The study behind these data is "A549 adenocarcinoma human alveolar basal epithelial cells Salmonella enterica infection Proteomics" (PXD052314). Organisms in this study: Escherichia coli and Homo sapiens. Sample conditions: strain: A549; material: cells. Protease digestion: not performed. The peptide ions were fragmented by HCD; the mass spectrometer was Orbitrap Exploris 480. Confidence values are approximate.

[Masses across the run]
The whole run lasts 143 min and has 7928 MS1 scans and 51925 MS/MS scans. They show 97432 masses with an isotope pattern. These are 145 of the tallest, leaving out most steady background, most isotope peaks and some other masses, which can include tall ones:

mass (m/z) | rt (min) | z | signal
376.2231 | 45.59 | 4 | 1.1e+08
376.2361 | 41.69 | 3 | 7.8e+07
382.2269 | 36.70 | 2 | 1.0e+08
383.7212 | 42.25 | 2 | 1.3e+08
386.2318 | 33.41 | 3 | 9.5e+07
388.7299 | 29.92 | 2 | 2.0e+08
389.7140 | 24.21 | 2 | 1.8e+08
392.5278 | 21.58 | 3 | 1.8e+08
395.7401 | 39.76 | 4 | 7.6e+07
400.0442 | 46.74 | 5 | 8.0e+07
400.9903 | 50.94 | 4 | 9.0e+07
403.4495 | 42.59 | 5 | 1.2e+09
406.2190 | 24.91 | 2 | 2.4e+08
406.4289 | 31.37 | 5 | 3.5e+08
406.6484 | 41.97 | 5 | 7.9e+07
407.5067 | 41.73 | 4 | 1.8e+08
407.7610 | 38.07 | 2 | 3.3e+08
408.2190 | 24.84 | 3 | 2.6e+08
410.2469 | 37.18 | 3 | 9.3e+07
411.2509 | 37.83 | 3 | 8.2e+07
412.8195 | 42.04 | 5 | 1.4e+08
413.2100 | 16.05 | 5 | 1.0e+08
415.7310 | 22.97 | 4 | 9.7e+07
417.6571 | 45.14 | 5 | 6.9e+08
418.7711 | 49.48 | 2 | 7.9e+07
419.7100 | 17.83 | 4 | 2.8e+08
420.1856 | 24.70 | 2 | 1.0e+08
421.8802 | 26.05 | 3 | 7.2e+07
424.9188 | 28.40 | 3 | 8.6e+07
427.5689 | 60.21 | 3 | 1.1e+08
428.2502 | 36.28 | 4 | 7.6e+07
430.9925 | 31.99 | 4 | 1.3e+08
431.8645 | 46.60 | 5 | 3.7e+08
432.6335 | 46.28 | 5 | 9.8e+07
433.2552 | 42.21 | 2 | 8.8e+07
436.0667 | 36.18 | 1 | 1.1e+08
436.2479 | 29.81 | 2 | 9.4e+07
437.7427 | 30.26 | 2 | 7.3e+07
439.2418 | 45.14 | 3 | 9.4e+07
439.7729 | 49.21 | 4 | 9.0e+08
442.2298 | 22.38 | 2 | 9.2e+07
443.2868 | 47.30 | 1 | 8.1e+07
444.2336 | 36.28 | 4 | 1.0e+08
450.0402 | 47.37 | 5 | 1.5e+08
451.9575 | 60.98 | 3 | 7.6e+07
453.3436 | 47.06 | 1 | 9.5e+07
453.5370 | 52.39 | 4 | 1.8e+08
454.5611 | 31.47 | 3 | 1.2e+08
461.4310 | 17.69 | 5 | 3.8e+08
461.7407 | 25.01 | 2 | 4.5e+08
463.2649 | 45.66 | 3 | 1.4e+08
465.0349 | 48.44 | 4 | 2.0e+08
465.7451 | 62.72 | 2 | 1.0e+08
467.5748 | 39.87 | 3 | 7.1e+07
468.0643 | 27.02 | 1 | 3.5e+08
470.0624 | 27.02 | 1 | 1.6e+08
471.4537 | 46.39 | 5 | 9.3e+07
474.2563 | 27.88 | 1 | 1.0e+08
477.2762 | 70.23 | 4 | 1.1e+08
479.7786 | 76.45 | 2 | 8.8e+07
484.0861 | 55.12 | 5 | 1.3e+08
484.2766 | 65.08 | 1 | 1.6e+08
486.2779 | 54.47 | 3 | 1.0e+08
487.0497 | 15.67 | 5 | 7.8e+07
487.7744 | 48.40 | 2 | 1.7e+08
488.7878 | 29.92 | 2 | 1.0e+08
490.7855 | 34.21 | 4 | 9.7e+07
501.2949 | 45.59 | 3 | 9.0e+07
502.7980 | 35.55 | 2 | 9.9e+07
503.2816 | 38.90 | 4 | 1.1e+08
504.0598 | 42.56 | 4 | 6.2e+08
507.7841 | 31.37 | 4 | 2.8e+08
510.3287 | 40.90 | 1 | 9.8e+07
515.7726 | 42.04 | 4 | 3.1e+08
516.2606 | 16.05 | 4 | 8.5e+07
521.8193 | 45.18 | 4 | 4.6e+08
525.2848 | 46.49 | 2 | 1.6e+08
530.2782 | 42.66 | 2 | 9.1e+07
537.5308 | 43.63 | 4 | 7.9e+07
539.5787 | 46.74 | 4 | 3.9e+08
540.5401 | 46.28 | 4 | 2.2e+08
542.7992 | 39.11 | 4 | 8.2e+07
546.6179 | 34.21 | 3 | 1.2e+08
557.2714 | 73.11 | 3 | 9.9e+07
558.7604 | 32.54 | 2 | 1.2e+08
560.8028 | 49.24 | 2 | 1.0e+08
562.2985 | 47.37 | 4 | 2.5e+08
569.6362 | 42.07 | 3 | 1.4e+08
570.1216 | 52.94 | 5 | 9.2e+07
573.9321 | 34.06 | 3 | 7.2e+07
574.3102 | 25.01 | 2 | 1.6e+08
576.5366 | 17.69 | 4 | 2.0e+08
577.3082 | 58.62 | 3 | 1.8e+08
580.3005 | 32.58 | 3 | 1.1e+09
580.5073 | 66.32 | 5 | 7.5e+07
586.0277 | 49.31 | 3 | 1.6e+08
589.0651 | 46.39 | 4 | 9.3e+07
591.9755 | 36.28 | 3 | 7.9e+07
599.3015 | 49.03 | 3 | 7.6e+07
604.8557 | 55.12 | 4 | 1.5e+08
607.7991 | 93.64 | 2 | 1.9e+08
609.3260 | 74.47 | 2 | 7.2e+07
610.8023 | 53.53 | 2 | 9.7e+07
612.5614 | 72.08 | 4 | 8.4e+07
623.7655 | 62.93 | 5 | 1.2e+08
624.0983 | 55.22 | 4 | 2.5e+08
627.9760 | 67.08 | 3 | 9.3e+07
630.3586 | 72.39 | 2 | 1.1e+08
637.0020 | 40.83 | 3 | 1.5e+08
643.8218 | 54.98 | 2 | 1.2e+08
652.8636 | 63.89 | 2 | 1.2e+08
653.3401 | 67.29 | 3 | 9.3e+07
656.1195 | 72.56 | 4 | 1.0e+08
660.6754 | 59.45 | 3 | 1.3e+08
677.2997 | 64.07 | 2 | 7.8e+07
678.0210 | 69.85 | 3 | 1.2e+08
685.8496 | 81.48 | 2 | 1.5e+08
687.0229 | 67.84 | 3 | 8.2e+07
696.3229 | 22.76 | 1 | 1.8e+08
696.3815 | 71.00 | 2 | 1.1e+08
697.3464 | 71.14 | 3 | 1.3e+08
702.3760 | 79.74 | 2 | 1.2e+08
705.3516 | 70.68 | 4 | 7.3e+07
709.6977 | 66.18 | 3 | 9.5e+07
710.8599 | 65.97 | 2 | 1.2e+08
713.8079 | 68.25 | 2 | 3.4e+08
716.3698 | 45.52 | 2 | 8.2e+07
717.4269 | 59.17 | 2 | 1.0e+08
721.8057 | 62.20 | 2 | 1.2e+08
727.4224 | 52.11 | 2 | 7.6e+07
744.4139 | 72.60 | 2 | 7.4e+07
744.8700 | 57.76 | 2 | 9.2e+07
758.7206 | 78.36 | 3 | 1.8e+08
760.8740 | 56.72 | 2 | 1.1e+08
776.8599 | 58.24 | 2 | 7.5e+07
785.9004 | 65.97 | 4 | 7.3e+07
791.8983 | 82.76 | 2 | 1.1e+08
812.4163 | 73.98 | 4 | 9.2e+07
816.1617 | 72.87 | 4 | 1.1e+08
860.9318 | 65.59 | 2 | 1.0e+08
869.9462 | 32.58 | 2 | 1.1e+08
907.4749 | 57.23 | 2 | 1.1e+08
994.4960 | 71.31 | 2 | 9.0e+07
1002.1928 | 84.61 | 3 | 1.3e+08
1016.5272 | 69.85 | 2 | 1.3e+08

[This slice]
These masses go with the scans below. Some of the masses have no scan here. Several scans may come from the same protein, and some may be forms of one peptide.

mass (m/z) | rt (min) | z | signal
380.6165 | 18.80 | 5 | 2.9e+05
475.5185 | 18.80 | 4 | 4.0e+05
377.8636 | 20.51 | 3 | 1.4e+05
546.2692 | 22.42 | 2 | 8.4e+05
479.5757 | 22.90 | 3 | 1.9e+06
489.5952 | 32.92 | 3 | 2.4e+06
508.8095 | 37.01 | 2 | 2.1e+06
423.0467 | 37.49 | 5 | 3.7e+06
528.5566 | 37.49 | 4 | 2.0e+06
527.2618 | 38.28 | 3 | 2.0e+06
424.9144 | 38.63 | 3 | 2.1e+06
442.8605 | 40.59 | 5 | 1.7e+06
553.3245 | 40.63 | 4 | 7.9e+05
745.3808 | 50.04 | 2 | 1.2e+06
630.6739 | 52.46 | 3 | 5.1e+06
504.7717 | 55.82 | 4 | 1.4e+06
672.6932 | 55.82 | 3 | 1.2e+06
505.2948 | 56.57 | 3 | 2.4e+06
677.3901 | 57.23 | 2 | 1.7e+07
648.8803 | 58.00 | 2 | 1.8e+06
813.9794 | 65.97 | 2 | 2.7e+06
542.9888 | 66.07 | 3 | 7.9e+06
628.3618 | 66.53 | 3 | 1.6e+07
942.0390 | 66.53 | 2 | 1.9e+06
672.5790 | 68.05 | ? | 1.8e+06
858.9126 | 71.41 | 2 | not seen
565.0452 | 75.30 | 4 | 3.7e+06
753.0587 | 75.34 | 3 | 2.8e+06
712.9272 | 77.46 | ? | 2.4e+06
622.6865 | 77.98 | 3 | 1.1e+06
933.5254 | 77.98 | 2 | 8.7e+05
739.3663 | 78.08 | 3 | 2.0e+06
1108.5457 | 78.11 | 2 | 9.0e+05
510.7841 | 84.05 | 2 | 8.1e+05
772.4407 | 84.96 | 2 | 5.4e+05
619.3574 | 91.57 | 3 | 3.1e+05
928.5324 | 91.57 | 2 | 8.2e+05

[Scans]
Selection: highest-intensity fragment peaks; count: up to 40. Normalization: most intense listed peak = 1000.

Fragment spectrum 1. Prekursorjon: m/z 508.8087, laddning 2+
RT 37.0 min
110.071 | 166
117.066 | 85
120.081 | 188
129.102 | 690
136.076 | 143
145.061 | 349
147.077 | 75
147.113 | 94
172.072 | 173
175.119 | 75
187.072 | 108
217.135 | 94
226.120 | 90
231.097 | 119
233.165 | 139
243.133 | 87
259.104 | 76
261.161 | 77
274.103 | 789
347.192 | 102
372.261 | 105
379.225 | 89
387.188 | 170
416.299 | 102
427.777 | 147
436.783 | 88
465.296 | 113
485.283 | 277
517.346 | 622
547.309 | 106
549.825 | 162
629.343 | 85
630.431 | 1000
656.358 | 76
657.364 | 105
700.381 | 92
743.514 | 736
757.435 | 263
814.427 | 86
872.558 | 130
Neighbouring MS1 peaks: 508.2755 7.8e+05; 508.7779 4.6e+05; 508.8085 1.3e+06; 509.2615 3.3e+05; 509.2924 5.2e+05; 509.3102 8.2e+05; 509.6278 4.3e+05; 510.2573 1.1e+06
Marked peaks:
  147.113 y1 +K
  416.299 y3 +RL
  517.346 y4 +T
  630.431 y5 +L
  743.514 y6 +L
  372.261 y6++
  872.558 y7 +E
  436.783 y7++
  465.296 y8++ +G
  145.061 b2 +SG
  274.103 b3 +E
  387.188 b4 +L
  129.102 y1-H2O
  427.777 y7-H2O++
  117.066 a2
  187.072 internal GE
  243.133 internal EL
Proposed peptide: SGELLTRLK
Probability: 99%
From: Glutaredoxin-1 (GLRX, P35754)

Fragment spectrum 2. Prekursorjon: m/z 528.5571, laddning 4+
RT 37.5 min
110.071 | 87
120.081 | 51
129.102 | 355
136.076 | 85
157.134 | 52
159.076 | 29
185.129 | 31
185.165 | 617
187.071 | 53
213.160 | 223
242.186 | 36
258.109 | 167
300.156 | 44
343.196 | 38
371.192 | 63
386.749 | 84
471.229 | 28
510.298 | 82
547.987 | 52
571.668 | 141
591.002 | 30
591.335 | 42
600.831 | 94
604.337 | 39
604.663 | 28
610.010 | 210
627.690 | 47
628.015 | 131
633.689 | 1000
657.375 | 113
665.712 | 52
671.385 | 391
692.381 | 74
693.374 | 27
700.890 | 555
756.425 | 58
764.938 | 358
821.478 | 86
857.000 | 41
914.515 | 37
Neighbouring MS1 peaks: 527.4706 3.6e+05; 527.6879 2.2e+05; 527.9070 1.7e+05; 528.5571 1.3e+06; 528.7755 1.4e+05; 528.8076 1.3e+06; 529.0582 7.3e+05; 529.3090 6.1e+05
Marked peaks:
  386.749 y6++
  600.831 y10++
  657.375 y11++ +I
  700.890 y12++ +S
  764.938 y13++ +K
  510.298 y13+++
  821.478 y14++ +L
  547.987 y14+++
  857.000 y15++ +A
  571.668 y15+++
  914.515 y16++ +D
  610.010 y16+++
  633.689 y17+++ +A
  671.385 y18+++ +L
  213.160 b2 +VL
  692.381 y12-NH3++
  756.425 y13-NH3++
  185.165 a2
  157.134 internal LA-CO
  159.076 internal AD-CO
  185.129 internal LA
  187.071 internal AD
  242.186 internal LK
  258.109 internal ADA
  300.156 internal LAD
  371.192 internal LADA
Proposed peptide: VLADALKSINNAEKRGKRQ
Probability: 99%
From: Small ribosomal subunit protein uS8 (RPS15A, P62244)

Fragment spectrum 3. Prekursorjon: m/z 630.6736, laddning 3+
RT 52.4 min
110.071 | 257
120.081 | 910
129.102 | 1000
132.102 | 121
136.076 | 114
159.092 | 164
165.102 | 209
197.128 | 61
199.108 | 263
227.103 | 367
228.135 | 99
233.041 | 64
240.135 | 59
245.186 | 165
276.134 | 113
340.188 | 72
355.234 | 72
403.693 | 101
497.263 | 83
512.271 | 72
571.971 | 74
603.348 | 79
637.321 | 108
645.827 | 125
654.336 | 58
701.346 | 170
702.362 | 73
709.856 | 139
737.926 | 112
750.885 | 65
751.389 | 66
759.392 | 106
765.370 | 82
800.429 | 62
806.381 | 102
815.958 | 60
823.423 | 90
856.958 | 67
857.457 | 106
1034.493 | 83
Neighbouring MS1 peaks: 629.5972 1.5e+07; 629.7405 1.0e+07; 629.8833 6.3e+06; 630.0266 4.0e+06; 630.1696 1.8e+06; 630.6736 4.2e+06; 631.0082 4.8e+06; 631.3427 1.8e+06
Marked peaks:
  132.102 y1 +L
  245.186 y2 +L
  227.103 b2 +PE
  340.188 b3 +I
  806.381 b7
  403.693 b7++
  1034.493 b9 +LD
  645.827 b11++ +KQ
  709.856 b12++ +Q
  759.392 b13++ +V
  823.423 b14++ +Q
  355.234 y3-H2O
  701.346 b12-NH3++
  199.108 a2
  110.071 imm(H)
Proposed peptide: PEINTNHLDKQQVQLL
Probability: 99%
From: Isopentenyl-diphosphate Delta-isomerase 1 (IDI1, Q13907)

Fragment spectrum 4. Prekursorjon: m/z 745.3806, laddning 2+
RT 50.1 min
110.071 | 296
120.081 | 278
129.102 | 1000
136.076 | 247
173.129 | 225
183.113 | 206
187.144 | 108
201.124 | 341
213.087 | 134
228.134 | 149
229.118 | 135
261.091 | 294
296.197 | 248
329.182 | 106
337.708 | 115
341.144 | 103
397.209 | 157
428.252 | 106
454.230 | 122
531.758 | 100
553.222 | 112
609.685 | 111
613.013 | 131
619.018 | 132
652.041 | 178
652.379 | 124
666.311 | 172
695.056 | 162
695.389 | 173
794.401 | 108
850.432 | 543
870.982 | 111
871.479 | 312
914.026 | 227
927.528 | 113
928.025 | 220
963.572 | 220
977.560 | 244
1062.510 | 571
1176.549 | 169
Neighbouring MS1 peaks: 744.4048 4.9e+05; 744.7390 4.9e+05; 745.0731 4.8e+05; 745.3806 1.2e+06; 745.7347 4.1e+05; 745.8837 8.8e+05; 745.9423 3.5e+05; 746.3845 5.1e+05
Marked peaks:
  397.209 y3 +KSY
  850.432 y7
  1062.510 y9 +PD
  531.758 y9++
  1176.549 y10 +N
  201.124 b2 +VT
  428.252 b4 +LN
  183.113 b2-H2O
  296.197 b3-H2O
  173.129 a2
  329.182 internal TLN
  341.144 internal PNE
  454.230 internal PNEI
  553.222 internal PDPNE
  666.311 internal PDPNEI
  136.076 imm(Y)
Proposed peptide: VTLNPDPNEIKSY
Probability: 90%
From: Isopentenyl-diphosphate Delta-isomerase 1 (IDI1, Q13907)

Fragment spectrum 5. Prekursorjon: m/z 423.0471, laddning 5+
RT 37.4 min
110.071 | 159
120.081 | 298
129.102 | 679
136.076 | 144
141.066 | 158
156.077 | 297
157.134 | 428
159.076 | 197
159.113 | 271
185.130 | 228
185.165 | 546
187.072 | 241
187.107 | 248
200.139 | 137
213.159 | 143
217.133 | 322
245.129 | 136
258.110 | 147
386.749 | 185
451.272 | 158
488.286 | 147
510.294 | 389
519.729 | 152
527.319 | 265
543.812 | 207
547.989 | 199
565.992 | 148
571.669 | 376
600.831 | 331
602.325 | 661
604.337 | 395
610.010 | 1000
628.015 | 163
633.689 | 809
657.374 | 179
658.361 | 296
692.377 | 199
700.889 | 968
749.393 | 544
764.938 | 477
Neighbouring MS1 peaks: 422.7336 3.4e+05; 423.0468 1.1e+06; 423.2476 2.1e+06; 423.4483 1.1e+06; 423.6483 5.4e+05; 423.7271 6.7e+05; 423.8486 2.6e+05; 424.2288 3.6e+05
The same neutral mass as scan 2, at another charge and at about the same time. Shared peaks include scan 2's y11++, y12++, y13++, y13+++, y14+++, y15+++, y16+++ and y17+++.
Marked peaks:
  386.749 y6++
  451.272 y7++ +E
  543.812 y9++ +NA
  600.831 y10++ +N
  657.374 y11++ +I
  700.889 y12++ +S
  764.938 y13++ +K
  510.294 y13+++
  547.989 y14+++ +L
  571.669 y15+++ +A
  610.010 y16+++ +D
  633.689 y17+++ +A
  213.159 b2 +VL
  692.377 y12-NH3++
  185.165 a2
  157.134 internal LA-CO
  159.076 internal AD-CO
  185.130 internal LA
  187.072 internal AD
  258.110 internal ADA
Proposed peptide: VLADALKSINNAEKRGKRQ
Probability: 99%
From: Small ribosomal subunit protein uS8 (RPS15A, P62244)

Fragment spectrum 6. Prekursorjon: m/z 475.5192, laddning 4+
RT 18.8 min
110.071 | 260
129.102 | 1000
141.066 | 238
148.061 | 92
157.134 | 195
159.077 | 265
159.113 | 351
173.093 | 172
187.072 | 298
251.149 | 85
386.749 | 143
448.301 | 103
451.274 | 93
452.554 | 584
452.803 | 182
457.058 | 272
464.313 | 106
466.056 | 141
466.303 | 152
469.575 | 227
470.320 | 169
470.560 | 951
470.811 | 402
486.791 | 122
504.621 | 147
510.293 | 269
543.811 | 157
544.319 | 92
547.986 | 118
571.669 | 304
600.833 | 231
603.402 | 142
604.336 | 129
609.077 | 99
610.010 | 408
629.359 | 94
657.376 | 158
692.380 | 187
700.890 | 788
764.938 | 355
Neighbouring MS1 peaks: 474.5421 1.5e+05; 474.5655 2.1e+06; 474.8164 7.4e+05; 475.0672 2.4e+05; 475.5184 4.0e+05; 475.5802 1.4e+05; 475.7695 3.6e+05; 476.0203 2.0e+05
Relative to scan 5, this peptide measures about 212.15 Da lighter. The peaks in common include scan 5's y10++, y11++, y12++, y13++, y13+++, y14+++, y15+++ and y16+++.
Marked peaks:
  386.749 y6++
  451.274 y7++ +E
  486.791 y8++ +A
  543.811 y9++ +N
  600.833 y10++ +N
  657.376 y11++ +I
  700.890 y12++ +S
  764.938 y13++ +K
  510.293 y13+++
  547.986 y14+++ +L
  571.669 y15+++ +A
  610.010 y16+++ +D
  187.072 b2 +AD
  692.380 y12-NH3++
  159.077 a2
  470.320 internal KRGK
Proposed peptide: ADALKSINNAEKRGKRQ
Probability: 99%
From: Small ribosomal subunit protein uS8 (RPS15A, P62244)

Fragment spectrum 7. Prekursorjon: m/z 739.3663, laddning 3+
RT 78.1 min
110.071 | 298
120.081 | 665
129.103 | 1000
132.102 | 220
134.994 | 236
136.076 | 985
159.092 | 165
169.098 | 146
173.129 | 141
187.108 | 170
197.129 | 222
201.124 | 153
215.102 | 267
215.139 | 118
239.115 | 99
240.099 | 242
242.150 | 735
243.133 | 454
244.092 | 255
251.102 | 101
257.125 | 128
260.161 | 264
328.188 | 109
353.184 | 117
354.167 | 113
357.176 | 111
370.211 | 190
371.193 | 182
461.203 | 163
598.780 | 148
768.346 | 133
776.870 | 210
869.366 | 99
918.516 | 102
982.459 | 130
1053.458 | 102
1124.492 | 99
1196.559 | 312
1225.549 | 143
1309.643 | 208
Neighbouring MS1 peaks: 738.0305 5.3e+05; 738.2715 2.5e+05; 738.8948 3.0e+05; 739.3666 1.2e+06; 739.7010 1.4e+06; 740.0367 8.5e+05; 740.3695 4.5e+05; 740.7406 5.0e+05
Marked peaks:
  132.102 y1 +L
  260.161 y2 +Q
  215.102 b2 +VD
  328.188 b3 +I
  1196.559 b11
  598.780 b11++
  1309.643 b12 +I
  776.870 b14++ +QD
  242.150 y2-H2O
  243.133 y2-NH3
  370.211 y3-H2O
  371.193 y3-NH3
  768.346 b14-NH3++
  187.108 a2
  197.129 internal IT-H2O
  215.139 internal IT
  239.115 internal HT
  244.092 internal NE
  257.125 internal QQ
  357.176 internal NEI
  110.071 imm(H)
  136.076 imm(Y)
Proposed peptide: VDITATNHTNEIQDYLQQL
Probability: 90%
From: Glutaredoxin-1 (GLRX, P35754)

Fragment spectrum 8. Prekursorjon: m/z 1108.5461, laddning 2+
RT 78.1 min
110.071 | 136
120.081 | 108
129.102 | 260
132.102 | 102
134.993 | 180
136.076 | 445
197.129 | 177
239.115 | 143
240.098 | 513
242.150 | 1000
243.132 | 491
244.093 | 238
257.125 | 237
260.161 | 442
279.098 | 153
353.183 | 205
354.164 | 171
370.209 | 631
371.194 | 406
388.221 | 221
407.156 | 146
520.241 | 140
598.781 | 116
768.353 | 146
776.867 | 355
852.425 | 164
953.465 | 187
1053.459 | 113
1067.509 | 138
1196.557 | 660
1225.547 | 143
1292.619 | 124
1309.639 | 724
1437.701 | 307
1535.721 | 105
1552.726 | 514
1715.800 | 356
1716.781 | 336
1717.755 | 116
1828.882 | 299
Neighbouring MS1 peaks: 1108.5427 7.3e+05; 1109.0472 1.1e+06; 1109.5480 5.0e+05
Same neutral mass as scan 7, in a different charge state and at about the same time. Recurring here: that scan's b11, b11++, b12, b14++, y1 and y2.
Marked peaks:
  132.102 y1 +L
  260.161 y2 +Q
  388.221 y3 +Q
  852.425 b8
  953.465 b9 +T
  1067.509 b10 +N
  1196.557 b11 +E
  598.781 b11++
  1309.639 b12 +I
  1437.701 b13 +Q
  1552.726 b14 +D
  776.867 b14++
  1715.800 b15 +Y
  1828.882 b16 +L
  242.150 y2-H2O
  243.132 y2-NH3
  370.209 y3-H2O
  371.194 y3-NH3
  1292.619 b12-NH3
  768.353 b14-NH3++
  239.115 internal HT
  244.093 internal NE
  257.125 internal QQ
  279.098 internal DY
  407.156 internal QDY
  520.241 internal IQDY
  110.071 imm(H)
  136.076 imm(Y)
Proposed peptide: VDITATNHTNEIQDYLQQL
Probability: 99%
From: Glutaredoxin-1 (GLRX, P35754)

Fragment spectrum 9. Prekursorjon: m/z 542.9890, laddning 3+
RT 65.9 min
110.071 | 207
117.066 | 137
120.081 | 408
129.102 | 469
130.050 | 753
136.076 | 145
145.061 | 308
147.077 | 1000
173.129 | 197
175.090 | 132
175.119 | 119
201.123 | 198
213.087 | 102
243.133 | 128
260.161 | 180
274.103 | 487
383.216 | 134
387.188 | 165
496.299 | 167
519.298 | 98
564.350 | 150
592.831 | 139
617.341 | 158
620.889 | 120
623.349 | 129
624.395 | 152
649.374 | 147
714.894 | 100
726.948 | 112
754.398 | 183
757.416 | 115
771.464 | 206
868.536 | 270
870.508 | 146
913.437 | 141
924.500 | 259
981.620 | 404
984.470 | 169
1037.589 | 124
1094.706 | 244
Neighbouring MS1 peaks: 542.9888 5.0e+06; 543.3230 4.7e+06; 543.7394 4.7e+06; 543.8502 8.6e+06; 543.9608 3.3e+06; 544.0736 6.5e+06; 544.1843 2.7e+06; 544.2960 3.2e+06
Relative to scan 1, the neutral mass is about 610.34 Da heavier. Recurring here: scan 1's b2, b3 and b4.
Marked peaks:
  147.077 y1 +Q
  260.161 y2 +L
  564.350 y10++
  620.889 y11++ +L
  145.061 b2 +SG
  274.103 b3 +E
  387.188 b4 +L
  757.416 b7 +LTR
  870.508 b8 +L
  130.050 y1-NH3
  243.133 y2-NH3
  117.066 a2
Proposed peptide: SGELLTRLKQIGALQ
Probability: 99%
From: Glutaredoxin-1 (GLRX, P35754)

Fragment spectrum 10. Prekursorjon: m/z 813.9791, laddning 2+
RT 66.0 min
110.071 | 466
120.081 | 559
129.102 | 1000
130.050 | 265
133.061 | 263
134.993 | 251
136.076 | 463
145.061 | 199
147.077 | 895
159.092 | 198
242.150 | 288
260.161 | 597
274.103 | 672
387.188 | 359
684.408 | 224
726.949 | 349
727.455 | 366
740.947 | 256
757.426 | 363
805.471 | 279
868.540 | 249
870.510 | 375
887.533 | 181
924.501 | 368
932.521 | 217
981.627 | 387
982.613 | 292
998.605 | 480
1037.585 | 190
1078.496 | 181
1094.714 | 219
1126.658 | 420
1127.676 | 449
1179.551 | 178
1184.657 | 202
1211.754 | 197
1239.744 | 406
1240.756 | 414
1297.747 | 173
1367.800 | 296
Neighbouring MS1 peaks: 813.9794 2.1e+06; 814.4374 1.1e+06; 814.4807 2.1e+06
The same neutral mass as scan 9, at another charge and at about the same time. The peaks in common include scan 9's b2, b3, b4, b7, b8, y1 and y2.
Marked peaks:
  147.077 y1 +Q
  260.161 y2 +L
  145.061 b2 +SG
  274.103 b3 +E
  387.188 b4 +L
  757.426 b7 +LTR
  870.510 b8 +L
  998.605 b9 +K
  1126.658 b10 +Q
  1239.744 b11 +I
  1367.800 b13 +GA
  684.408 b13++
  740.947 b14++ +L
  130.050 y1-NH3
  242.150 y2-H2O
  1211.754 a11
  805.471 parent-NH3++
  1240.756 b11 iso1
Proposed peptide: SGELLTRLKQIGALQ
Probability: 99%
From: Glutaredoxin-1 (GLRX, P35754)

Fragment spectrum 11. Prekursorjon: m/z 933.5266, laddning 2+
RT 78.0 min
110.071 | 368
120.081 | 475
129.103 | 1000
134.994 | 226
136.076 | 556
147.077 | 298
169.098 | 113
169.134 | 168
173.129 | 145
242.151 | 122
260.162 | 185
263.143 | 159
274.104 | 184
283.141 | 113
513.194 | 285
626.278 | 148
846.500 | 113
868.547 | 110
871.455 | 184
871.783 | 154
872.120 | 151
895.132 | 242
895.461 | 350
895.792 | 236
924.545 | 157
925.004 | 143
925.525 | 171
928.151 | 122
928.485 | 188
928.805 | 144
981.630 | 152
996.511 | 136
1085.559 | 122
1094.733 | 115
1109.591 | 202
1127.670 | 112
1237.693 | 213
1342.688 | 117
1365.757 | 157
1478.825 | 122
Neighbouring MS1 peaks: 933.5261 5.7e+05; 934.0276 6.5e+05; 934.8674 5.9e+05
Against scan 9, the neutral mass is about 239.09 Da heavier. Recurring here: that scan's y1 and y2. Shifted by that mass: scan 9's b3 to 513.194 (b5 here), b4 to 626.278 (b6 here), b7 to 996.511 (b9 here), b8 to 1109.591 (b10 here).
Marked peaks:
  147.077 y1 +Q
  260.162 y2 +L
  1127.670 y10
  513.194 b5
  626.278 b6 +L
  996.511 b9 +LTR
  1109.591 b10 +L
  1237.693 b11 +K
  1365.757 b12 +Q
  1478.825 b13 +I
  242.151 y2-H2O
  925.004 parent-NH3++
  274.104 internal SGE
Proposed peptide: [-17.0265]-QQSGELLTRLKQIGALQ
Probability: 99%
From: Glutaredoxin-1 (GLRX, P35754)

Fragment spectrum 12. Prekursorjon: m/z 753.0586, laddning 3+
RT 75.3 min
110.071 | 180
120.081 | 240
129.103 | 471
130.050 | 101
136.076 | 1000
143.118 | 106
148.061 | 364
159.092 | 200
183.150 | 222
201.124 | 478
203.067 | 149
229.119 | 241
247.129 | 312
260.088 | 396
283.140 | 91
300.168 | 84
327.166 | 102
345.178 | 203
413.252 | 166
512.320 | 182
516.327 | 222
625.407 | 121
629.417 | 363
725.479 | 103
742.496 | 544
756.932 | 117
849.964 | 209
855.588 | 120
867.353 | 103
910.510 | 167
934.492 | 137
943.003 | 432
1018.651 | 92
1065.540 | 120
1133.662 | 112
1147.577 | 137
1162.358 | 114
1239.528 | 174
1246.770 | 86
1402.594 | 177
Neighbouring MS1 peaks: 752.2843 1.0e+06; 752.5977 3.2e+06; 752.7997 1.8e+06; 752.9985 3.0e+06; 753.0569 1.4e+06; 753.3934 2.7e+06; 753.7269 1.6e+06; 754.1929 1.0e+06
Marked peaks:
  516.327 y4
  629.417 y5 +L
  742.496 y6 +L
  855.588 y7 +I
  1018.651 y8 +Y
  1133.662 y9 +D
  756.932 y12++ +HEI
  849.964 y14++ +GE
  943.003 y15++ +W
  203.067 b2 +SD
  260.088 b3 +G
  1239.528 b11
  1402.594 b12 +Y
  934.492 y15-NH3++
  201.124 internal ID-CO
  229.119 internal ID
  110.071 imm(H)
  136.076 imm(Y)
  159.092 imm(W)
Proposed peptide: SDGIWGEHEIDYILLVRKN
Probability: 99%
From: Isopentenyl-diphosphate Delta-isomerase 1 (IDI1, Q13907)

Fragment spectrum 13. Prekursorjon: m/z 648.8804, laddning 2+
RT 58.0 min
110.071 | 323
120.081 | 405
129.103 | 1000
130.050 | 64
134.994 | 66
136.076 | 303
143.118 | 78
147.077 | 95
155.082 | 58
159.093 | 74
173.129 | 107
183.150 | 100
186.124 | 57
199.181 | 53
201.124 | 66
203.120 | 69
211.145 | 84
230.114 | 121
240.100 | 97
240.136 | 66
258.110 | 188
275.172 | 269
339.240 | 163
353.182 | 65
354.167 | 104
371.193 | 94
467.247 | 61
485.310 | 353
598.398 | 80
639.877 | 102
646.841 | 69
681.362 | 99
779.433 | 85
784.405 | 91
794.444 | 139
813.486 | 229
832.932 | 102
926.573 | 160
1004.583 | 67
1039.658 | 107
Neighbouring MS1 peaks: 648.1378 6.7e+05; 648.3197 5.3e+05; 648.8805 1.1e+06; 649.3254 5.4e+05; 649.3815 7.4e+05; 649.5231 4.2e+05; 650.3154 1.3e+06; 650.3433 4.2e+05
Marked peaks:
  147.077 y1 +Q
  275.172 y2 +K
  485.310 y4 +PI
  598.398 y5 +L
  813.486 y7 +SQ
  926.573 y8 +L
  1039.658 y9 +I
  258.110 b2 +QE
  371.193 b3 +I
  130.050 y1-NH3
  240.100 b2-H2O
  353.182 b3-H2O
  354.167 b3-NH3
  467.247 b4-NH3
  681.362 b6-H2O
  794.444 b7-H2O
  1004.583 b9-H2O
  230.114 a2
  639.877 parent-H2O++
  173.129 internal LS-CO
  183.150 internal LP-CO
  201.124 internal LS
  211.145 internal LP
  339.240 internal PIK
Proposed peptide: QEILSQLPIKQ
Probability: 99%
From: Glutaredoxin-1 (GLRX, P35754)

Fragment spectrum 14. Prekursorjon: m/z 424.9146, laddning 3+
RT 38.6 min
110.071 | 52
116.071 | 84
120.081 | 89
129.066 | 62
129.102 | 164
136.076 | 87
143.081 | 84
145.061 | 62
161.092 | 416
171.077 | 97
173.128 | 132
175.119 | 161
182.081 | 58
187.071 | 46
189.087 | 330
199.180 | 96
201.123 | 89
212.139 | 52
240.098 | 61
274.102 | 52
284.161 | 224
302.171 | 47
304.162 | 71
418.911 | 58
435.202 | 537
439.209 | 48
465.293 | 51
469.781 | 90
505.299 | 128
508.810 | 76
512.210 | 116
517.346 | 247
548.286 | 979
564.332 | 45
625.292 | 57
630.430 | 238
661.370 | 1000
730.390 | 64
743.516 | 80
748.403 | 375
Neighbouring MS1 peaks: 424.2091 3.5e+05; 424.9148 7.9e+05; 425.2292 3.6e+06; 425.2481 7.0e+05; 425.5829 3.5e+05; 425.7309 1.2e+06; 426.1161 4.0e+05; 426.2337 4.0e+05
Compared with scan 1, the neutral mass is about 256.12 Da heavier. Shared peaks include that scan's y4, y5, y6 and y8++.
Marked peaks:
  517.346 y4
  630.430 y5 +L
  743.516 y6 +L
  465.293 y8++ +GE
  508.810 y9++ +S
  129.102 y1-H2O
  240.098 b2-NH3
  512.210 b5-H2O
  625.292 b6-H2O
  418.911 parent-H2O+++
Proposed peptide: QQSGELLTRLK
Probability: 99%
From: Glutaredoxin-1 (GLRX, P35754)

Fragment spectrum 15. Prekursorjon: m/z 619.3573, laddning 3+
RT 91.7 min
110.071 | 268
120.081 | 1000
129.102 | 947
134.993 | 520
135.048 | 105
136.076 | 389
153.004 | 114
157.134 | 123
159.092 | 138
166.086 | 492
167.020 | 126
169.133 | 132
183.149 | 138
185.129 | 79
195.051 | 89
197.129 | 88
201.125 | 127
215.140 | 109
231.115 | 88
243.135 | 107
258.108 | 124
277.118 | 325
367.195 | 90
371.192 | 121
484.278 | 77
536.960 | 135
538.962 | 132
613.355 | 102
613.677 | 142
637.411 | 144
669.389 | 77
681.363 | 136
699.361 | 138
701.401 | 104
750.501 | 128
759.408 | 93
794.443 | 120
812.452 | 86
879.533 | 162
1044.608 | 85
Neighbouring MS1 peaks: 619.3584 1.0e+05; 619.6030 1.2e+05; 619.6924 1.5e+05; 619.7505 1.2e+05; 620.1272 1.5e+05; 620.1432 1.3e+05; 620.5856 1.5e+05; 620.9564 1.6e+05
Against scan 13, the neutral mass is about 559.30 Da heavier. Recurring here: scan 13's b2 and b3. Shifted by that mass: that scan's y4 to 1044.608 (y9 here).
Marked peaks:
  166.086 y1 +F
  1044.608 y9
  258.108 b2 +QE
  371.192 b3 +I
  484.278 b4 +L
  699.361 b6 +SQ
  812.452 b7 +L
  277.118 y2-H2O
  681.363 b6-H2O
  794.443 b7-H2O
  613.355 parent-H2O+++
  613.677 parent-NH3+++
  120.081 imm(F)
Proposed peptide: QEILSQLPIKQGLLEF
Probability: 90%
From: Glutaredoxin-1 (GLRX, P35754)

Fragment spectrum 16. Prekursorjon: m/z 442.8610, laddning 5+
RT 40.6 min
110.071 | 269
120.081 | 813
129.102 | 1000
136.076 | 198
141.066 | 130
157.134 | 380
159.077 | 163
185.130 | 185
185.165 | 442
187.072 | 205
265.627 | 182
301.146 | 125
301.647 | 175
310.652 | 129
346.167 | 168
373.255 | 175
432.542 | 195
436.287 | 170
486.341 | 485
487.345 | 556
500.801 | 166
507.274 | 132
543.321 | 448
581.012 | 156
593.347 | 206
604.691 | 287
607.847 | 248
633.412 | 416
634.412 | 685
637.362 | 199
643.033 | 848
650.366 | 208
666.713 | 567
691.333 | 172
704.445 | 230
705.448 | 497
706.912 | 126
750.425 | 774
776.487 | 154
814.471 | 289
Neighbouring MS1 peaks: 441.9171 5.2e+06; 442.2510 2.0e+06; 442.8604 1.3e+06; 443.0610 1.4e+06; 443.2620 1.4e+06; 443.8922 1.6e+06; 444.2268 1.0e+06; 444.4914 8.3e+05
Against scan 2, this peptide measures about 99.07 Da heavier. Shifted by that mass, divided by the ion's charge: scan 2's y6++ to 436.287 (y7++ here), y10++ to 650.366 (y11++ here), y11++ to 706.912 (y12++ here), y12++ to 750.425 (y13++ here), y13++ to 814.471 (y14++ here).
Marked peaks:
  436.287 y7++
  500.801 y8++ +E
  593.347 y10++ +NA
  650.366 y11++ +N
  706.912 y12++ +I
  750.425 y13++ +S
  814.471 y14++ +K
  543.321 y14+++
  581.012 y15+++ +L
  604.691 y16+++ +A
  643.033 y17+++ +D
  666.713 y18+++ +A
  185.165 a2
Proposed peptide: VLADALKSINNAEKRGKRQV
Probability: 99%
From: Small ribosomal subunit protein uS8 (RPS15A, P62244)
Probable second peptide in the scan: AHHTTAAFIRVV, 3+, precursor 441.58. Ions: y3 373.255, y4 486.341, y5 633.412, y6 704.445

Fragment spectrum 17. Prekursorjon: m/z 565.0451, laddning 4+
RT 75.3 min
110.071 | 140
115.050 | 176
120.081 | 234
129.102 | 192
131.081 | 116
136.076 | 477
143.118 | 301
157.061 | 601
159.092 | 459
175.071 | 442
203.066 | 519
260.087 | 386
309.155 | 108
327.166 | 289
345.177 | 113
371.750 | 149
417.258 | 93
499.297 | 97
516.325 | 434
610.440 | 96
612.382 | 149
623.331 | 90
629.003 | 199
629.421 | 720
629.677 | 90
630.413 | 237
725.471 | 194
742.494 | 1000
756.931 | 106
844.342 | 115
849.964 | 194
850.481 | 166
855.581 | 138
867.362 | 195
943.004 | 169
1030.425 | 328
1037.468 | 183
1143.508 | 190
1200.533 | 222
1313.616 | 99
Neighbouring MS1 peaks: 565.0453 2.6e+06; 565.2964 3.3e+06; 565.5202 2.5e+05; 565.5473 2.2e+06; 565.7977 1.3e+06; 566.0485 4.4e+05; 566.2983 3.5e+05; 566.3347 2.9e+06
Same neutral mass as scan 12, at another charge and at about the same time. Shared peaks include that scan's b2, b3, y4, y6, y7, y12++, y14++ and y15++.
Marked peaks:
  131.081 y2++ +KN
  417.258 y3 +R
  516.325 y4 +V
  742.494 y6 +LL
  371.750 y6++
  855.581 y7 +I
  756.931 y12++
  849.964 y14++ +GE
  943.004 y15++ +W
  629.003 y15+++
  203.066 b2 +SD
  260.087 b3 +G
  115.050 y1-H2O
  499.297 y4-NH3
  612.382 y5-NH3
  725.471 y6-NH3
  175.071 a2
  110.071 imm(H)
  136.076 imm(Y)
  159.092 imm(W)
Proposed peptide: SDGIWGEHEIDYILLVRKN
Probability: 99%
From: Isopentenyl-diphosphate Delta-isomerase 1 (IDI1, Q13907)

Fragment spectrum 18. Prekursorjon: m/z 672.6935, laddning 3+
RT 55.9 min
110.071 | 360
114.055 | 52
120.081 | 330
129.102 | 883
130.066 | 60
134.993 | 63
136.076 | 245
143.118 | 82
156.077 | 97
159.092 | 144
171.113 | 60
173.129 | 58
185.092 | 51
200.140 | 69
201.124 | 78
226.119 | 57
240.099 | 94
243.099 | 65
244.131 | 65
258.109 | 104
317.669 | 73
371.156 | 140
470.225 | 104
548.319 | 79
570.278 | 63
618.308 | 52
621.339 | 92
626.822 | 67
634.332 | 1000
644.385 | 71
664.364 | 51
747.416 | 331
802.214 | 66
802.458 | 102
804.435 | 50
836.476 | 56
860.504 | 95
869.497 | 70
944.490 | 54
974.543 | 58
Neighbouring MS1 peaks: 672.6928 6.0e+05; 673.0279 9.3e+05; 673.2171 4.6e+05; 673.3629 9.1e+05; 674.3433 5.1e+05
Marked peaks:
  634.332 y5
  317.669 y5++
  747.416 y6 +L
  860.504 y7 +L
  974.543 y8 +N
  944.490 y15++
  244.131 b2 +KD
  226.119 b2-H2O
  114.055 b2-NH3++
  570.278 b9-NH3++
  626.822 b10-NH3++
  185.092 internal PS
  120.081 imm(F)
  159.092 imm(W)
Proposed peptide: KDLEKWQNNLLPSRQF
Probability: 90%
From: Small ribosomal subunit protein uS8 (RPS15A, P62244)

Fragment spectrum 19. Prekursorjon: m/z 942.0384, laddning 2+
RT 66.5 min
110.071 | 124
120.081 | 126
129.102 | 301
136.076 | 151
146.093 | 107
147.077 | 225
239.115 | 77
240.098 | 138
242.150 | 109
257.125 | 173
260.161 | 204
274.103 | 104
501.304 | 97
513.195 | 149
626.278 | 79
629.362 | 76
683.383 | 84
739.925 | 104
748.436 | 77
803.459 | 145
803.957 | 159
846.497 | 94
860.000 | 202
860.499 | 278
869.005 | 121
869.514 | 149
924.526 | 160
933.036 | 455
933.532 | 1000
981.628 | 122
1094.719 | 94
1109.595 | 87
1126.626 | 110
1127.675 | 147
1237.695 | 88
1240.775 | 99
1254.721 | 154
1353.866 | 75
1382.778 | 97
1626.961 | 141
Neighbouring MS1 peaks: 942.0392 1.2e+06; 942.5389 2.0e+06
Against scan 11, this peptide measures about 17.02 Da heavier. Shared peaks include scan 11's y1 and y2. Shifted by that mass: that scan's b10 to 1126.626, b11 to 1254.721, b12 to 1382.778.
Marked peaks:
  147.077 y1 +Q
  260.161 y2 +L
  501.304 y5 +IGA
  629.362 y6 +Q
  1240.775 y11
  1353.866 y12 +L
  1626.961 y15 +SGE
  257.125 b2 +QQ
  1126.626 b10
  1254.721 b11 +K
  1382.778 b12 +Q
  748.436 b13++ +I
  869.005 b16++ +GAL
  242.150 y2-H2O
  239.115 b2-H2O
  240.098 b2-NH3
  513.195 b5-NH3
  626.278 b6-NH3
  1109.595 b10-NH3
  1237.695 b11-NH3
  683.383 b12-NH3++
  739.925 b13-NH3++
  803.459 b15-H2O++
  803.957 b15-NH3++
  860.000 b16-H2O++
  860.499 b16-NH3++
  933.036 parent-H2O++
  933.532 parent-NH3++
  274.103 internal SGE
  869.514 b16++ iso1
Proposed peptide: QQSGELLTRLKQIGALQ
Probability: 99%
From: Glutaredoxin-1 (GLRX, P35754)

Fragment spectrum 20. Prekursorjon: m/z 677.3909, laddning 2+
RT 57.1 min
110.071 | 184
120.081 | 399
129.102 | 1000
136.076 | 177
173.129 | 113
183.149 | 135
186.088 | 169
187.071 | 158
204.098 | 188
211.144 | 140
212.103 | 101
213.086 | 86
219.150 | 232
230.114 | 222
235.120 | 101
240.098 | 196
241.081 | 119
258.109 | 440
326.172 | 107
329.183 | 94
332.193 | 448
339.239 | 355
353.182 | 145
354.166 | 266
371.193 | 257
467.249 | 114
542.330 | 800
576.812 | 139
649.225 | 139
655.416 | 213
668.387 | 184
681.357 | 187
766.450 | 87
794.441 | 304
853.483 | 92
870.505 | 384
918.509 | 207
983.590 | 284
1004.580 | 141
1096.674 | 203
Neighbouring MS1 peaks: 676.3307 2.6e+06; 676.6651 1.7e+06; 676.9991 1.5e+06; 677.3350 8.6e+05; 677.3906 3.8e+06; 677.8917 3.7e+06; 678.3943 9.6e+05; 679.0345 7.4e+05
Relative to scan 13, this peptide measures about 57.02 Da heavier. Shared peaks include scan 13's b2 and b3. Moved by the same mass: scan 13's y1 to 204.098 (y2 here), y2 to 332.193 (y3 here), y4 to 542.330 (y5 here), y5 to 655.416 (y6 here), y7 to 870.505 (y8 here).
Marked peaks:
  204.098 y2 +QG
  332.193 y3 +K
  542.330 y5 +PI
  655.416 y6 +L
  870.505 y8 +SQ
  983.590 y9 +L
  1096.674 y10 +I
  258.109 b2 +QE
  371.193 b3 +I
  186.088 y2-H2O
  187.071 y2-NH3
  766.450 y7-NH3
  853.483 y8-NH3
  240.098 b2-H2O
  241.081 b2-NH3
  353.182 b3-H2O
  354.166 b3-NH3
  467.249 b4-NH3
  681.357 b6-H2O
  794.441 b7-H2O
  1004.580 b9-H2O
  230.114 a2
  668.387 parent-H2O++
  183.149 internal LP-CO
  211.144 internal LP
  329.183 internal LSQ
  339.239 internal PIK
Proposed peptide: QEILSQLPIKQG
Probability: 99%
From: Glutaredoxin-1 (GLRX, P35754)

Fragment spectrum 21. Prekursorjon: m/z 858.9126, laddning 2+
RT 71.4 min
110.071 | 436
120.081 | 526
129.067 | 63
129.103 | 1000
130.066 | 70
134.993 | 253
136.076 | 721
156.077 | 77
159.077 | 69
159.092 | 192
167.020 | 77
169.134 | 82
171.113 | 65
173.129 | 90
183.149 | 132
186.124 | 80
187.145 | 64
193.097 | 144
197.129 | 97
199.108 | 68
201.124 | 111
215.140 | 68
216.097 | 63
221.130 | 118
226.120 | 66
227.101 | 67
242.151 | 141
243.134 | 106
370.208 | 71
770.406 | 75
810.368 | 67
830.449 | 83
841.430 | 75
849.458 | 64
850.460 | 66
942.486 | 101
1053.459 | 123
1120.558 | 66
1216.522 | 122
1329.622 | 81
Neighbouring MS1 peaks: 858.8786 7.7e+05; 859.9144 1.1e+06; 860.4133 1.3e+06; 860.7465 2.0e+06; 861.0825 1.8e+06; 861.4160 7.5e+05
Relative to scan 8, the neutral mass is about 499.27 Da lighter. Moved by the same mass: scan 8's b12 to 810.368 (b7 here), b14 to 1053.459 (b9 here), b15 to 1216.522 (b10 here).
Marked peaks:
  216.097 b2 +TN
  810.368 b7
  1053.459 b9 +QD
  1216.522 b10 +Y
  242.151 y2-H2O
  243.134 y2-NH3
  370.208 y3-H2O
  110.071 imm(H)
  136.076 imm(Y)
Proposed peptide: TNHTNEIQDYLQQL
Probability: 90%
From: Glutaredoxin-1 (GLRX, P35754)

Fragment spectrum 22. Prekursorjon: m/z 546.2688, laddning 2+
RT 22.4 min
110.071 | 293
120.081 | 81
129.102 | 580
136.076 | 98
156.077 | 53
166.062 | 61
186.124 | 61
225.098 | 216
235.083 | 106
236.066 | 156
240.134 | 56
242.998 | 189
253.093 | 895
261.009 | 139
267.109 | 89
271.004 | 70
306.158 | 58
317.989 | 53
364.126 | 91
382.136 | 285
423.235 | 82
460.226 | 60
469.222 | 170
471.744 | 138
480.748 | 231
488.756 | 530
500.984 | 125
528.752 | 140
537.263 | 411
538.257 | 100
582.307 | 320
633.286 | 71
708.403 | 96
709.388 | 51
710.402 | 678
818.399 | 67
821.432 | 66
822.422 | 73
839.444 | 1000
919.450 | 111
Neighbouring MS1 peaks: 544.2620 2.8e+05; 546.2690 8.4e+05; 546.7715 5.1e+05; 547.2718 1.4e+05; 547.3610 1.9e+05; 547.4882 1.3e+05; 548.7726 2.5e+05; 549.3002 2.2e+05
Marked peaks:
  306.158 y2 +RM
  469.222 y3 +Y
  582.307 y4 +I
  710.402 y5 +K
  839.444 y6 +E
  488.756 y7++ +H
  253.093 b2 +DH
  382.136 b3 +E
  471.744 b7++
  821.432 y6-H2O
  822.422 y6-NH3
  235.083 b2-H2O
  364.126 b3-H2O
  225.098 a2
  537.263 parent-H2O++
  267.109 internal HE
  110.071 imm(H)
  136.076 imm(Y)
Proposed peptide: DHEKIYRM
Probability: 99%
From: Isopentenyl-diphosphate Delta-isomerase 1 (IDI1, Q13907)

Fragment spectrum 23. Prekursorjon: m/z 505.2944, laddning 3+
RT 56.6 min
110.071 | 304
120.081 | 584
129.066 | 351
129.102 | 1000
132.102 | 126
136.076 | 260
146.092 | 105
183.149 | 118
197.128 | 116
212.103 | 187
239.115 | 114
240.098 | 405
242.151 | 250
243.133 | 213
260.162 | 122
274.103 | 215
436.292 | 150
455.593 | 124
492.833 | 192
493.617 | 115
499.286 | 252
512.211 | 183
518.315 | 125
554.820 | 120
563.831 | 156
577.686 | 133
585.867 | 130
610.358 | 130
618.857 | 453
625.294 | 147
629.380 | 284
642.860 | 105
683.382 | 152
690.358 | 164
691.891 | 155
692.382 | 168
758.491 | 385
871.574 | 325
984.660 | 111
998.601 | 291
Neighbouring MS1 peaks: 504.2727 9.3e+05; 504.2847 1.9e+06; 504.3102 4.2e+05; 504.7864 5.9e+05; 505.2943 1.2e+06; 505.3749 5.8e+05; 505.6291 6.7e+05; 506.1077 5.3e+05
Relative to scan 14, the neutral mass is about 241.14 Da heavier. Moved by the same mass, divided by the ion's charge: that scan's y4 to 758.491 (y6 here), y5 to 871.574 (y7 here), y6 to 984.660 (y8 here), y8++ to 585.867 (y10++ here), y9++ to 629.380 (y11++ here).
Marked peaks:
  132.102 y1 +I
  260.162 y2 +Q
  758.491 y6
  871.574 y7 +L
  436.292 y7++
  984.660 y8 +L
  492.833 y8++
  585.867 y10++ +GE
  629.380 y11++ +S
  691.891 b12++
  242.151 y2-H2O
  243.133 y2-NH3
  239.115 b2-H2O
  240.098 b2-NH3
  512.211 b5-H2O
  625.294 b6-H2O
  618.857 b11-H2O++
  683.382 b12-NH3++
  274.103 internal SGE
Proposed peptide: QQSGELLTRLKQI
Probability: 99%
From: Glutaredoxin-1 (GLRX, P35754)

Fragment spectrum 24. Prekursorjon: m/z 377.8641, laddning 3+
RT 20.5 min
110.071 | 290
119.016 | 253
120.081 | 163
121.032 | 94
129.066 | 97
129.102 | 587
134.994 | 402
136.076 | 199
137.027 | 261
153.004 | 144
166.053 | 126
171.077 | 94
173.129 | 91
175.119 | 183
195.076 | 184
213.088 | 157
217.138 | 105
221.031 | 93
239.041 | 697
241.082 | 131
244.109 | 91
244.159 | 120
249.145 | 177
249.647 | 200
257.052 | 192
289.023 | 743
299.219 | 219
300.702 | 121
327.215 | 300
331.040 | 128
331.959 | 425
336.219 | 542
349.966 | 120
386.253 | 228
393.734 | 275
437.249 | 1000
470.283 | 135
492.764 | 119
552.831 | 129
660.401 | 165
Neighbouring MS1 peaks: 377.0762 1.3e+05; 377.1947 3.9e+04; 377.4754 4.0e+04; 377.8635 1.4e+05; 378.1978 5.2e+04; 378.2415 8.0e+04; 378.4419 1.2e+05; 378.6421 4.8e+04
Marked peaks:
  175.119 y1 +R
  244.159 y4++ +GVR
  300.702 y5++ +L
  336.219 y6++ +A
  393.734 y7++ +D
  437.249 y8++ +S
  470.283 y4-NH3
  492.764 y9-H2O++
  241.082 b2-H2O
Proposed peptide: EESDALGVRR
Probability: 99%
From: Isopentenyl-diphosphate Delta-isomerase 1 (IDI1, Q13907)

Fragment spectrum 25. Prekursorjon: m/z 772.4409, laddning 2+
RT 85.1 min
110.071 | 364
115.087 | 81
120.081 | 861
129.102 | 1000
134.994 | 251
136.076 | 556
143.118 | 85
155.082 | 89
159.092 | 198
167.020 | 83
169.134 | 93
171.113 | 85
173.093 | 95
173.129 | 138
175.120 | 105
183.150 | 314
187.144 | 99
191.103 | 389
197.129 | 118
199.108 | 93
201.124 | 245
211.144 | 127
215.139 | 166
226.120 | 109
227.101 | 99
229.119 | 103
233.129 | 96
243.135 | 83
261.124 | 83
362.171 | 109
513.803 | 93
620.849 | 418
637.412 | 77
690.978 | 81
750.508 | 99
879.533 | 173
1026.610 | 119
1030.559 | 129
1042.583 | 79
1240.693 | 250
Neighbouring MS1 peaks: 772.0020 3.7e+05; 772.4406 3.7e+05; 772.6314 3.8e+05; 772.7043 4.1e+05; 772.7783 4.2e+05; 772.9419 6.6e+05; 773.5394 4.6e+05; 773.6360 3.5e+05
Marked peaks:
  191.103 y2 +TA
  211.144 b2 +PI
  879.533 b8
  1026.610 b9 +F
  513.803 b9++
  1240.693 b11 +VD
  620.849 b11++
  173.093 y2-H2O
  183.150 a2
  362.171 internal FVD
  120.081 imm(F)
Proposed peptide: PIKQGLLEFVDITA
Probability: 90%
From: Glutaredoxin-1 (GLRX, P35754)

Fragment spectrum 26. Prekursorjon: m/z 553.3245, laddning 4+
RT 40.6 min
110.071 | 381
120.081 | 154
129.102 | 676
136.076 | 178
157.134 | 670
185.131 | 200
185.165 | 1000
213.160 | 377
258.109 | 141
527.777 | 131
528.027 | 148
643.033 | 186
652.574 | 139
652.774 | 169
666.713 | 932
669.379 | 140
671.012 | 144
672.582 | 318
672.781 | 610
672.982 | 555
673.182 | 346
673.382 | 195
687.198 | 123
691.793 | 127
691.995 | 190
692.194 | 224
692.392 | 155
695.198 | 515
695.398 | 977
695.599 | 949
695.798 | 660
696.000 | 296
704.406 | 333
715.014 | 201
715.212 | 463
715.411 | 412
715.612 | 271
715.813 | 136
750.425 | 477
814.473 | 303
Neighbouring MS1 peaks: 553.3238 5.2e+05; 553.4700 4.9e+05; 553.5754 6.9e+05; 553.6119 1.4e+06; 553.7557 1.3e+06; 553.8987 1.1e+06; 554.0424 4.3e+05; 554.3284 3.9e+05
Same neutral mass as scan 16, at another charge and at about the same time. Recurring here: scan 16's y13++, y14++, y17+++ and y18+++.
Marked peaks:
  750.425 y13++
  814.473 y14++ +K
  643.033 y17+++ +DAL
  666.713 y18+++ +A
  704.406 y19+++ +L
  213.160 b2 +VL
  185.165 a2
  258.109 internal ADA
Proposed peptide: VLADALKSINNAEKRGKRQV
Probability: 90%
From: Small ribosomal subunit protein uS8 (RPS15A, P62244)

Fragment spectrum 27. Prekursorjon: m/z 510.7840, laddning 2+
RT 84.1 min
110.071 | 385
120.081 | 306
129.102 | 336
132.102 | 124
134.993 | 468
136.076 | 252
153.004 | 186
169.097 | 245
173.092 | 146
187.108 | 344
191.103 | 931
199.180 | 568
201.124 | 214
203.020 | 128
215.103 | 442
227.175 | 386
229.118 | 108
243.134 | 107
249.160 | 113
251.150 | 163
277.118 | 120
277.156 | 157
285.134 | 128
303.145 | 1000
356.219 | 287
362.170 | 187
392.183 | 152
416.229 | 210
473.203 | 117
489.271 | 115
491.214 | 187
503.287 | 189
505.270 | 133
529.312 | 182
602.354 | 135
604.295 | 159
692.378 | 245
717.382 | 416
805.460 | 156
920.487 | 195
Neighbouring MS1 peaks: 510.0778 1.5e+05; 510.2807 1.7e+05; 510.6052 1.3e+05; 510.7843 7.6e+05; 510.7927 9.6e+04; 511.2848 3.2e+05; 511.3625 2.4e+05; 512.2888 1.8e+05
Relative to scan 25, the neutral mass is about 523.31 Da lighter. Recurring here: scan 25's y2. Moved by the same mass: scan 25's b8 to 356.219 (b3 here), b9 to 503.287 (b4 here), b11 to 717.382 (b6 here).
Marked peaks:
  191.103 y2 +TA
  227.175 b2 +LL
  356.219 b3 +E
  503.287 b4 +F
  602.354 b5 +V
  717.382 b6 +D
  173.092 y2-H2O
  199.180 a2
  362.170 internal FVD
  489.271 internal LEFV
  491.214 internal EFVD
  120.081 imm(F)
Proposed peptide: LLEFVDITA
Probability: 99%
From: Glutaredoxin-1 (GLRX, P35754)

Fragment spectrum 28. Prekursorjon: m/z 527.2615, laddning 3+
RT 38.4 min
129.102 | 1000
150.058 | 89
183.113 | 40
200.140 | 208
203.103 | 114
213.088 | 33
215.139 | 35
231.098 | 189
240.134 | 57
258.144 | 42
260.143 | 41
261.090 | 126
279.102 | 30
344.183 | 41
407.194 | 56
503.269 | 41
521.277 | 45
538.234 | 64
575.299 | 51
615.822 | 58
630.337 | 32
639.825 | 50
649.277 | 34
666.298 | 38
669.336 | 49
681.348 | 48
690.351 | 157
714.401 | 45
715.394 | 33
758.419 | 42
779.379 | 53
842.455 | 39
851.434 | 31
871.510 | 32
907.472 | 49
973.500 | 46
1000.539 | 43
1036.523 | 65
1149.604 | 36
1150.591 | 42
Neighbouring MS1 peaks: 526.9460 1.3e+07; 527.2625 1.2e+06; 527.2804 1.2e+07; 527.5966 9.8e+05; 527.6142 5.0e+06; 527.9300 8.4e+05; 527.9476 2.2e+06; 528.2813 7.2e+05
Marked peaks:
  150.058 y1 +M
  669.336 y10++
Proposed peptide: NQFVDHEKIYRM
Probability: 60%
Next best: another sequence or form, 40%
From: Isopentenyl-diphosphate Delta-isomerase 1 (IDI1, Q13907), if the peptide is right

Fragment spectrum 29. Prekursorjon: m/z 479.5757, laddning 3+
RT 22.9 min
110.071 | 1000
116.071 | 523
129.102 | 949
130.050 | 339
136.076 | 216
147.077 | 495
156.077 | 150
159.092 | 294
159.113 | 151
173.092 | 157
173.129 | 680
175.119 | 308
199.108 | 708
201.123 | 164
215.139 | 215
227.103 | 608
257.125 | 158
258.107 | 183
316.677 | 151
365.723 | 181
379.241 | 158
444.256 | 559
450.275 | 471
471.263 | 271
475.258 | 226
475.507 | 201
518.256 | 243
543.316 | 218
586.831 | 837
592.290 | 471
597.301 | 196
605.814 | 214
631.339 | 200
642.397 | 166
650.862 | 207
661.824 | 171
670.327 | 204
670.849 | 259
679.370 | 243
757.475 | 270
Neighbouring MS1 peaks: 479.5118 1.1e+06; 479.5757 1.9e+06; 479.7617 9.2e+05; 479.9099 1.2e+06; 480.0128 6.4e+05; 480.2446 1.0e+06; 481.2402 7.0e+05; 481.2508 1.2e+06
Marked peaks:
  147.077 y1 +Q
  518.256 y4 +DKQ
  631.339 y5 +L
  605.814 y10++
  670.327 y11++ +E
  227.103 b2 +PE
  130.050 y1-NH3
  257.125 y2-H2O
  258.107 y2-NH3
  597.301 y10-NH3++
  661.824 y11-NH3++
  199.108 a2
  110.071 imm(H)
Proposed peptide: PEINTNHLDKQQ
Probability: 90%
From: Isopentenyl-diphosphate Delta-isomerase 1 (IDI1, Q13907)

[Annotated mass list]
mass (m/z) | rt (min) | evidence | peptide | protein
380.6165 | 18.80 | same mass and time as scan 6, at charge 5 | ADALKSINNAEKRGKRQ | RPS15A
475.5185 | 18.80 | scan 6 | ADALKSINNAEKRGKRQ | RPS15A
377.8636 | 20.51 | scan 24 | EESDALGVRR | IDI1
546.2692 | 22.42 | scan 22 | DHEKIYRM | IDI1
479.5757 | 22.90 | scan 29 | PEINTNHLDKQQ | IDI1
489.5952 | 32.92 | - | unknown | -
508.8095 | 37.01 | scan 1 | SGELLTRLK | GLRX
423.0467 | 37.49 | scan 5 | VLADALKSINNAEKRGKRQ | RPS15A
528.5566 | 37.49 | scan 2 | VLADALKSINNAEKRGKRQ | RPS15A
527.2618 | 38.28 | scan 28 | NQFVDHEKIYRM (uncertain) | IDI1, if the peptide is right
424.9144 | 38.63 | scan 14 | QQSGELLTRLK | GLRX
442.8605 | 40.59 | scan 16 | VLADALKSINNAEKRGKRQV | RPS15A
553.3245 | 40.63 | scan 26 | VLADALKSINNAEKRGKRQV | RPS15A
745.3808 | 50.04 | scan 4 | VTLNPDPNEIKSY | IDI1
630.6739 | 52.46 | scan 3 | PEINTNHLDKQQVQLL | IDI1
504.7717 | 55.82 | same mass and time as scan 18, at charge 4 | KDLEKWQNNLLPSRQF | RPS15A
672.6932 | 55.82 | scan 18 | KDLEKWQNNLLPSRQF | RPS15A
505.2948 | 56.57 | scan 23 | QQSGELLTRLKQI | GLRX
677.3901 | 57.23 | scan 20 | QEILSQLPIKQG | GLRX
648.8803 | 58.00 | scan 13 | QEILSQLPIKQ | GLRX
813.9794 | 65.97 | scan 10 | SGELLTRLKQIGALQ | GLRX
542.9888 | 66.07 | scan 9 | SGELLTRLKQIGALQ | GLRX
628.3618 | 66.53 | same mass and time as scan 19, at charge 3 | QQSGELLTRLKQIGALQ | GLRX
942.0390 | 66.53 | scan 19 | QQSGELLTRLKQIGALQ | GLRX
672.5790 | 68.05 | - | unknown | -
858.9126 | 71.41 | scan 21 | TNHTNEIQDYLQQL | GLRX
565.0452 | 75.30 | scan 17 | SDGIWGEHEIDYILLVRKN | IDI1
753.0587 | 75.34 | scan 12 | SDGIWGEHEIDYILLVRKN | IDI1
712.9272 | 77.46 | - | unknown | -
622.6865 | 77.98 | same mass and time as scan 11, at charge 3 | [-17.0265]-QQSGELLTRLKQIGALQ | GLRX
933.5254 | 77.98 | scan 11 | [-17.0265]-QQSGELLTRLKQIGALQ | GLRX
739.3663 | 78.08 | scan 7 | VDITATNHTNEIQDYLQQL | GLRX
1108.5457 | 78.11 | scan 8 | VDITATNHTNEIQDYLQQL | GLRX
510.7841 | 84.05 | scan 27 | LLEFVDITA | GLRX
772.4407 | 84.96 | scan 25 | PIKQGLLEFVDITA | GLRX
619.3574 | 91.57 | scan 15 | QEILSQLPIKQGLLEF | GLRX
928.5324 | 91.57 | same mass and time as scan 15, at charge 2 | QEILSQLPIKQGLLEF | GLRX

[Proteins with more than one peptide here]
- Scans 1, 7, 8, 9, 10, 11, 13, 14, 15, 19, 20, 21, 23, 25 and 27: 12 peptides of Glutaredoxin-1 (GLRX, P35754). These scans cover residues 30-64 and 90-106 of its 106 residues.
- Scans 2, 5, 6, 16, 18 and 26: 4 peptides of Small ribosomal subunit protein uS8 (RPS15A, P62244). These scans cover residues 6-25 and 84-99 of its 130 residues.
- Scans 3, 4, 12, 17, 22, 24 and 29: 6 peptides of Isopentenyl-diphosphate Delta-isomerase 1 (IDI1, Q13907). These scans cover residues 2-17, 97-106, 140-171 and 220-227 of its 227 residues. Scan 28 may belong here too.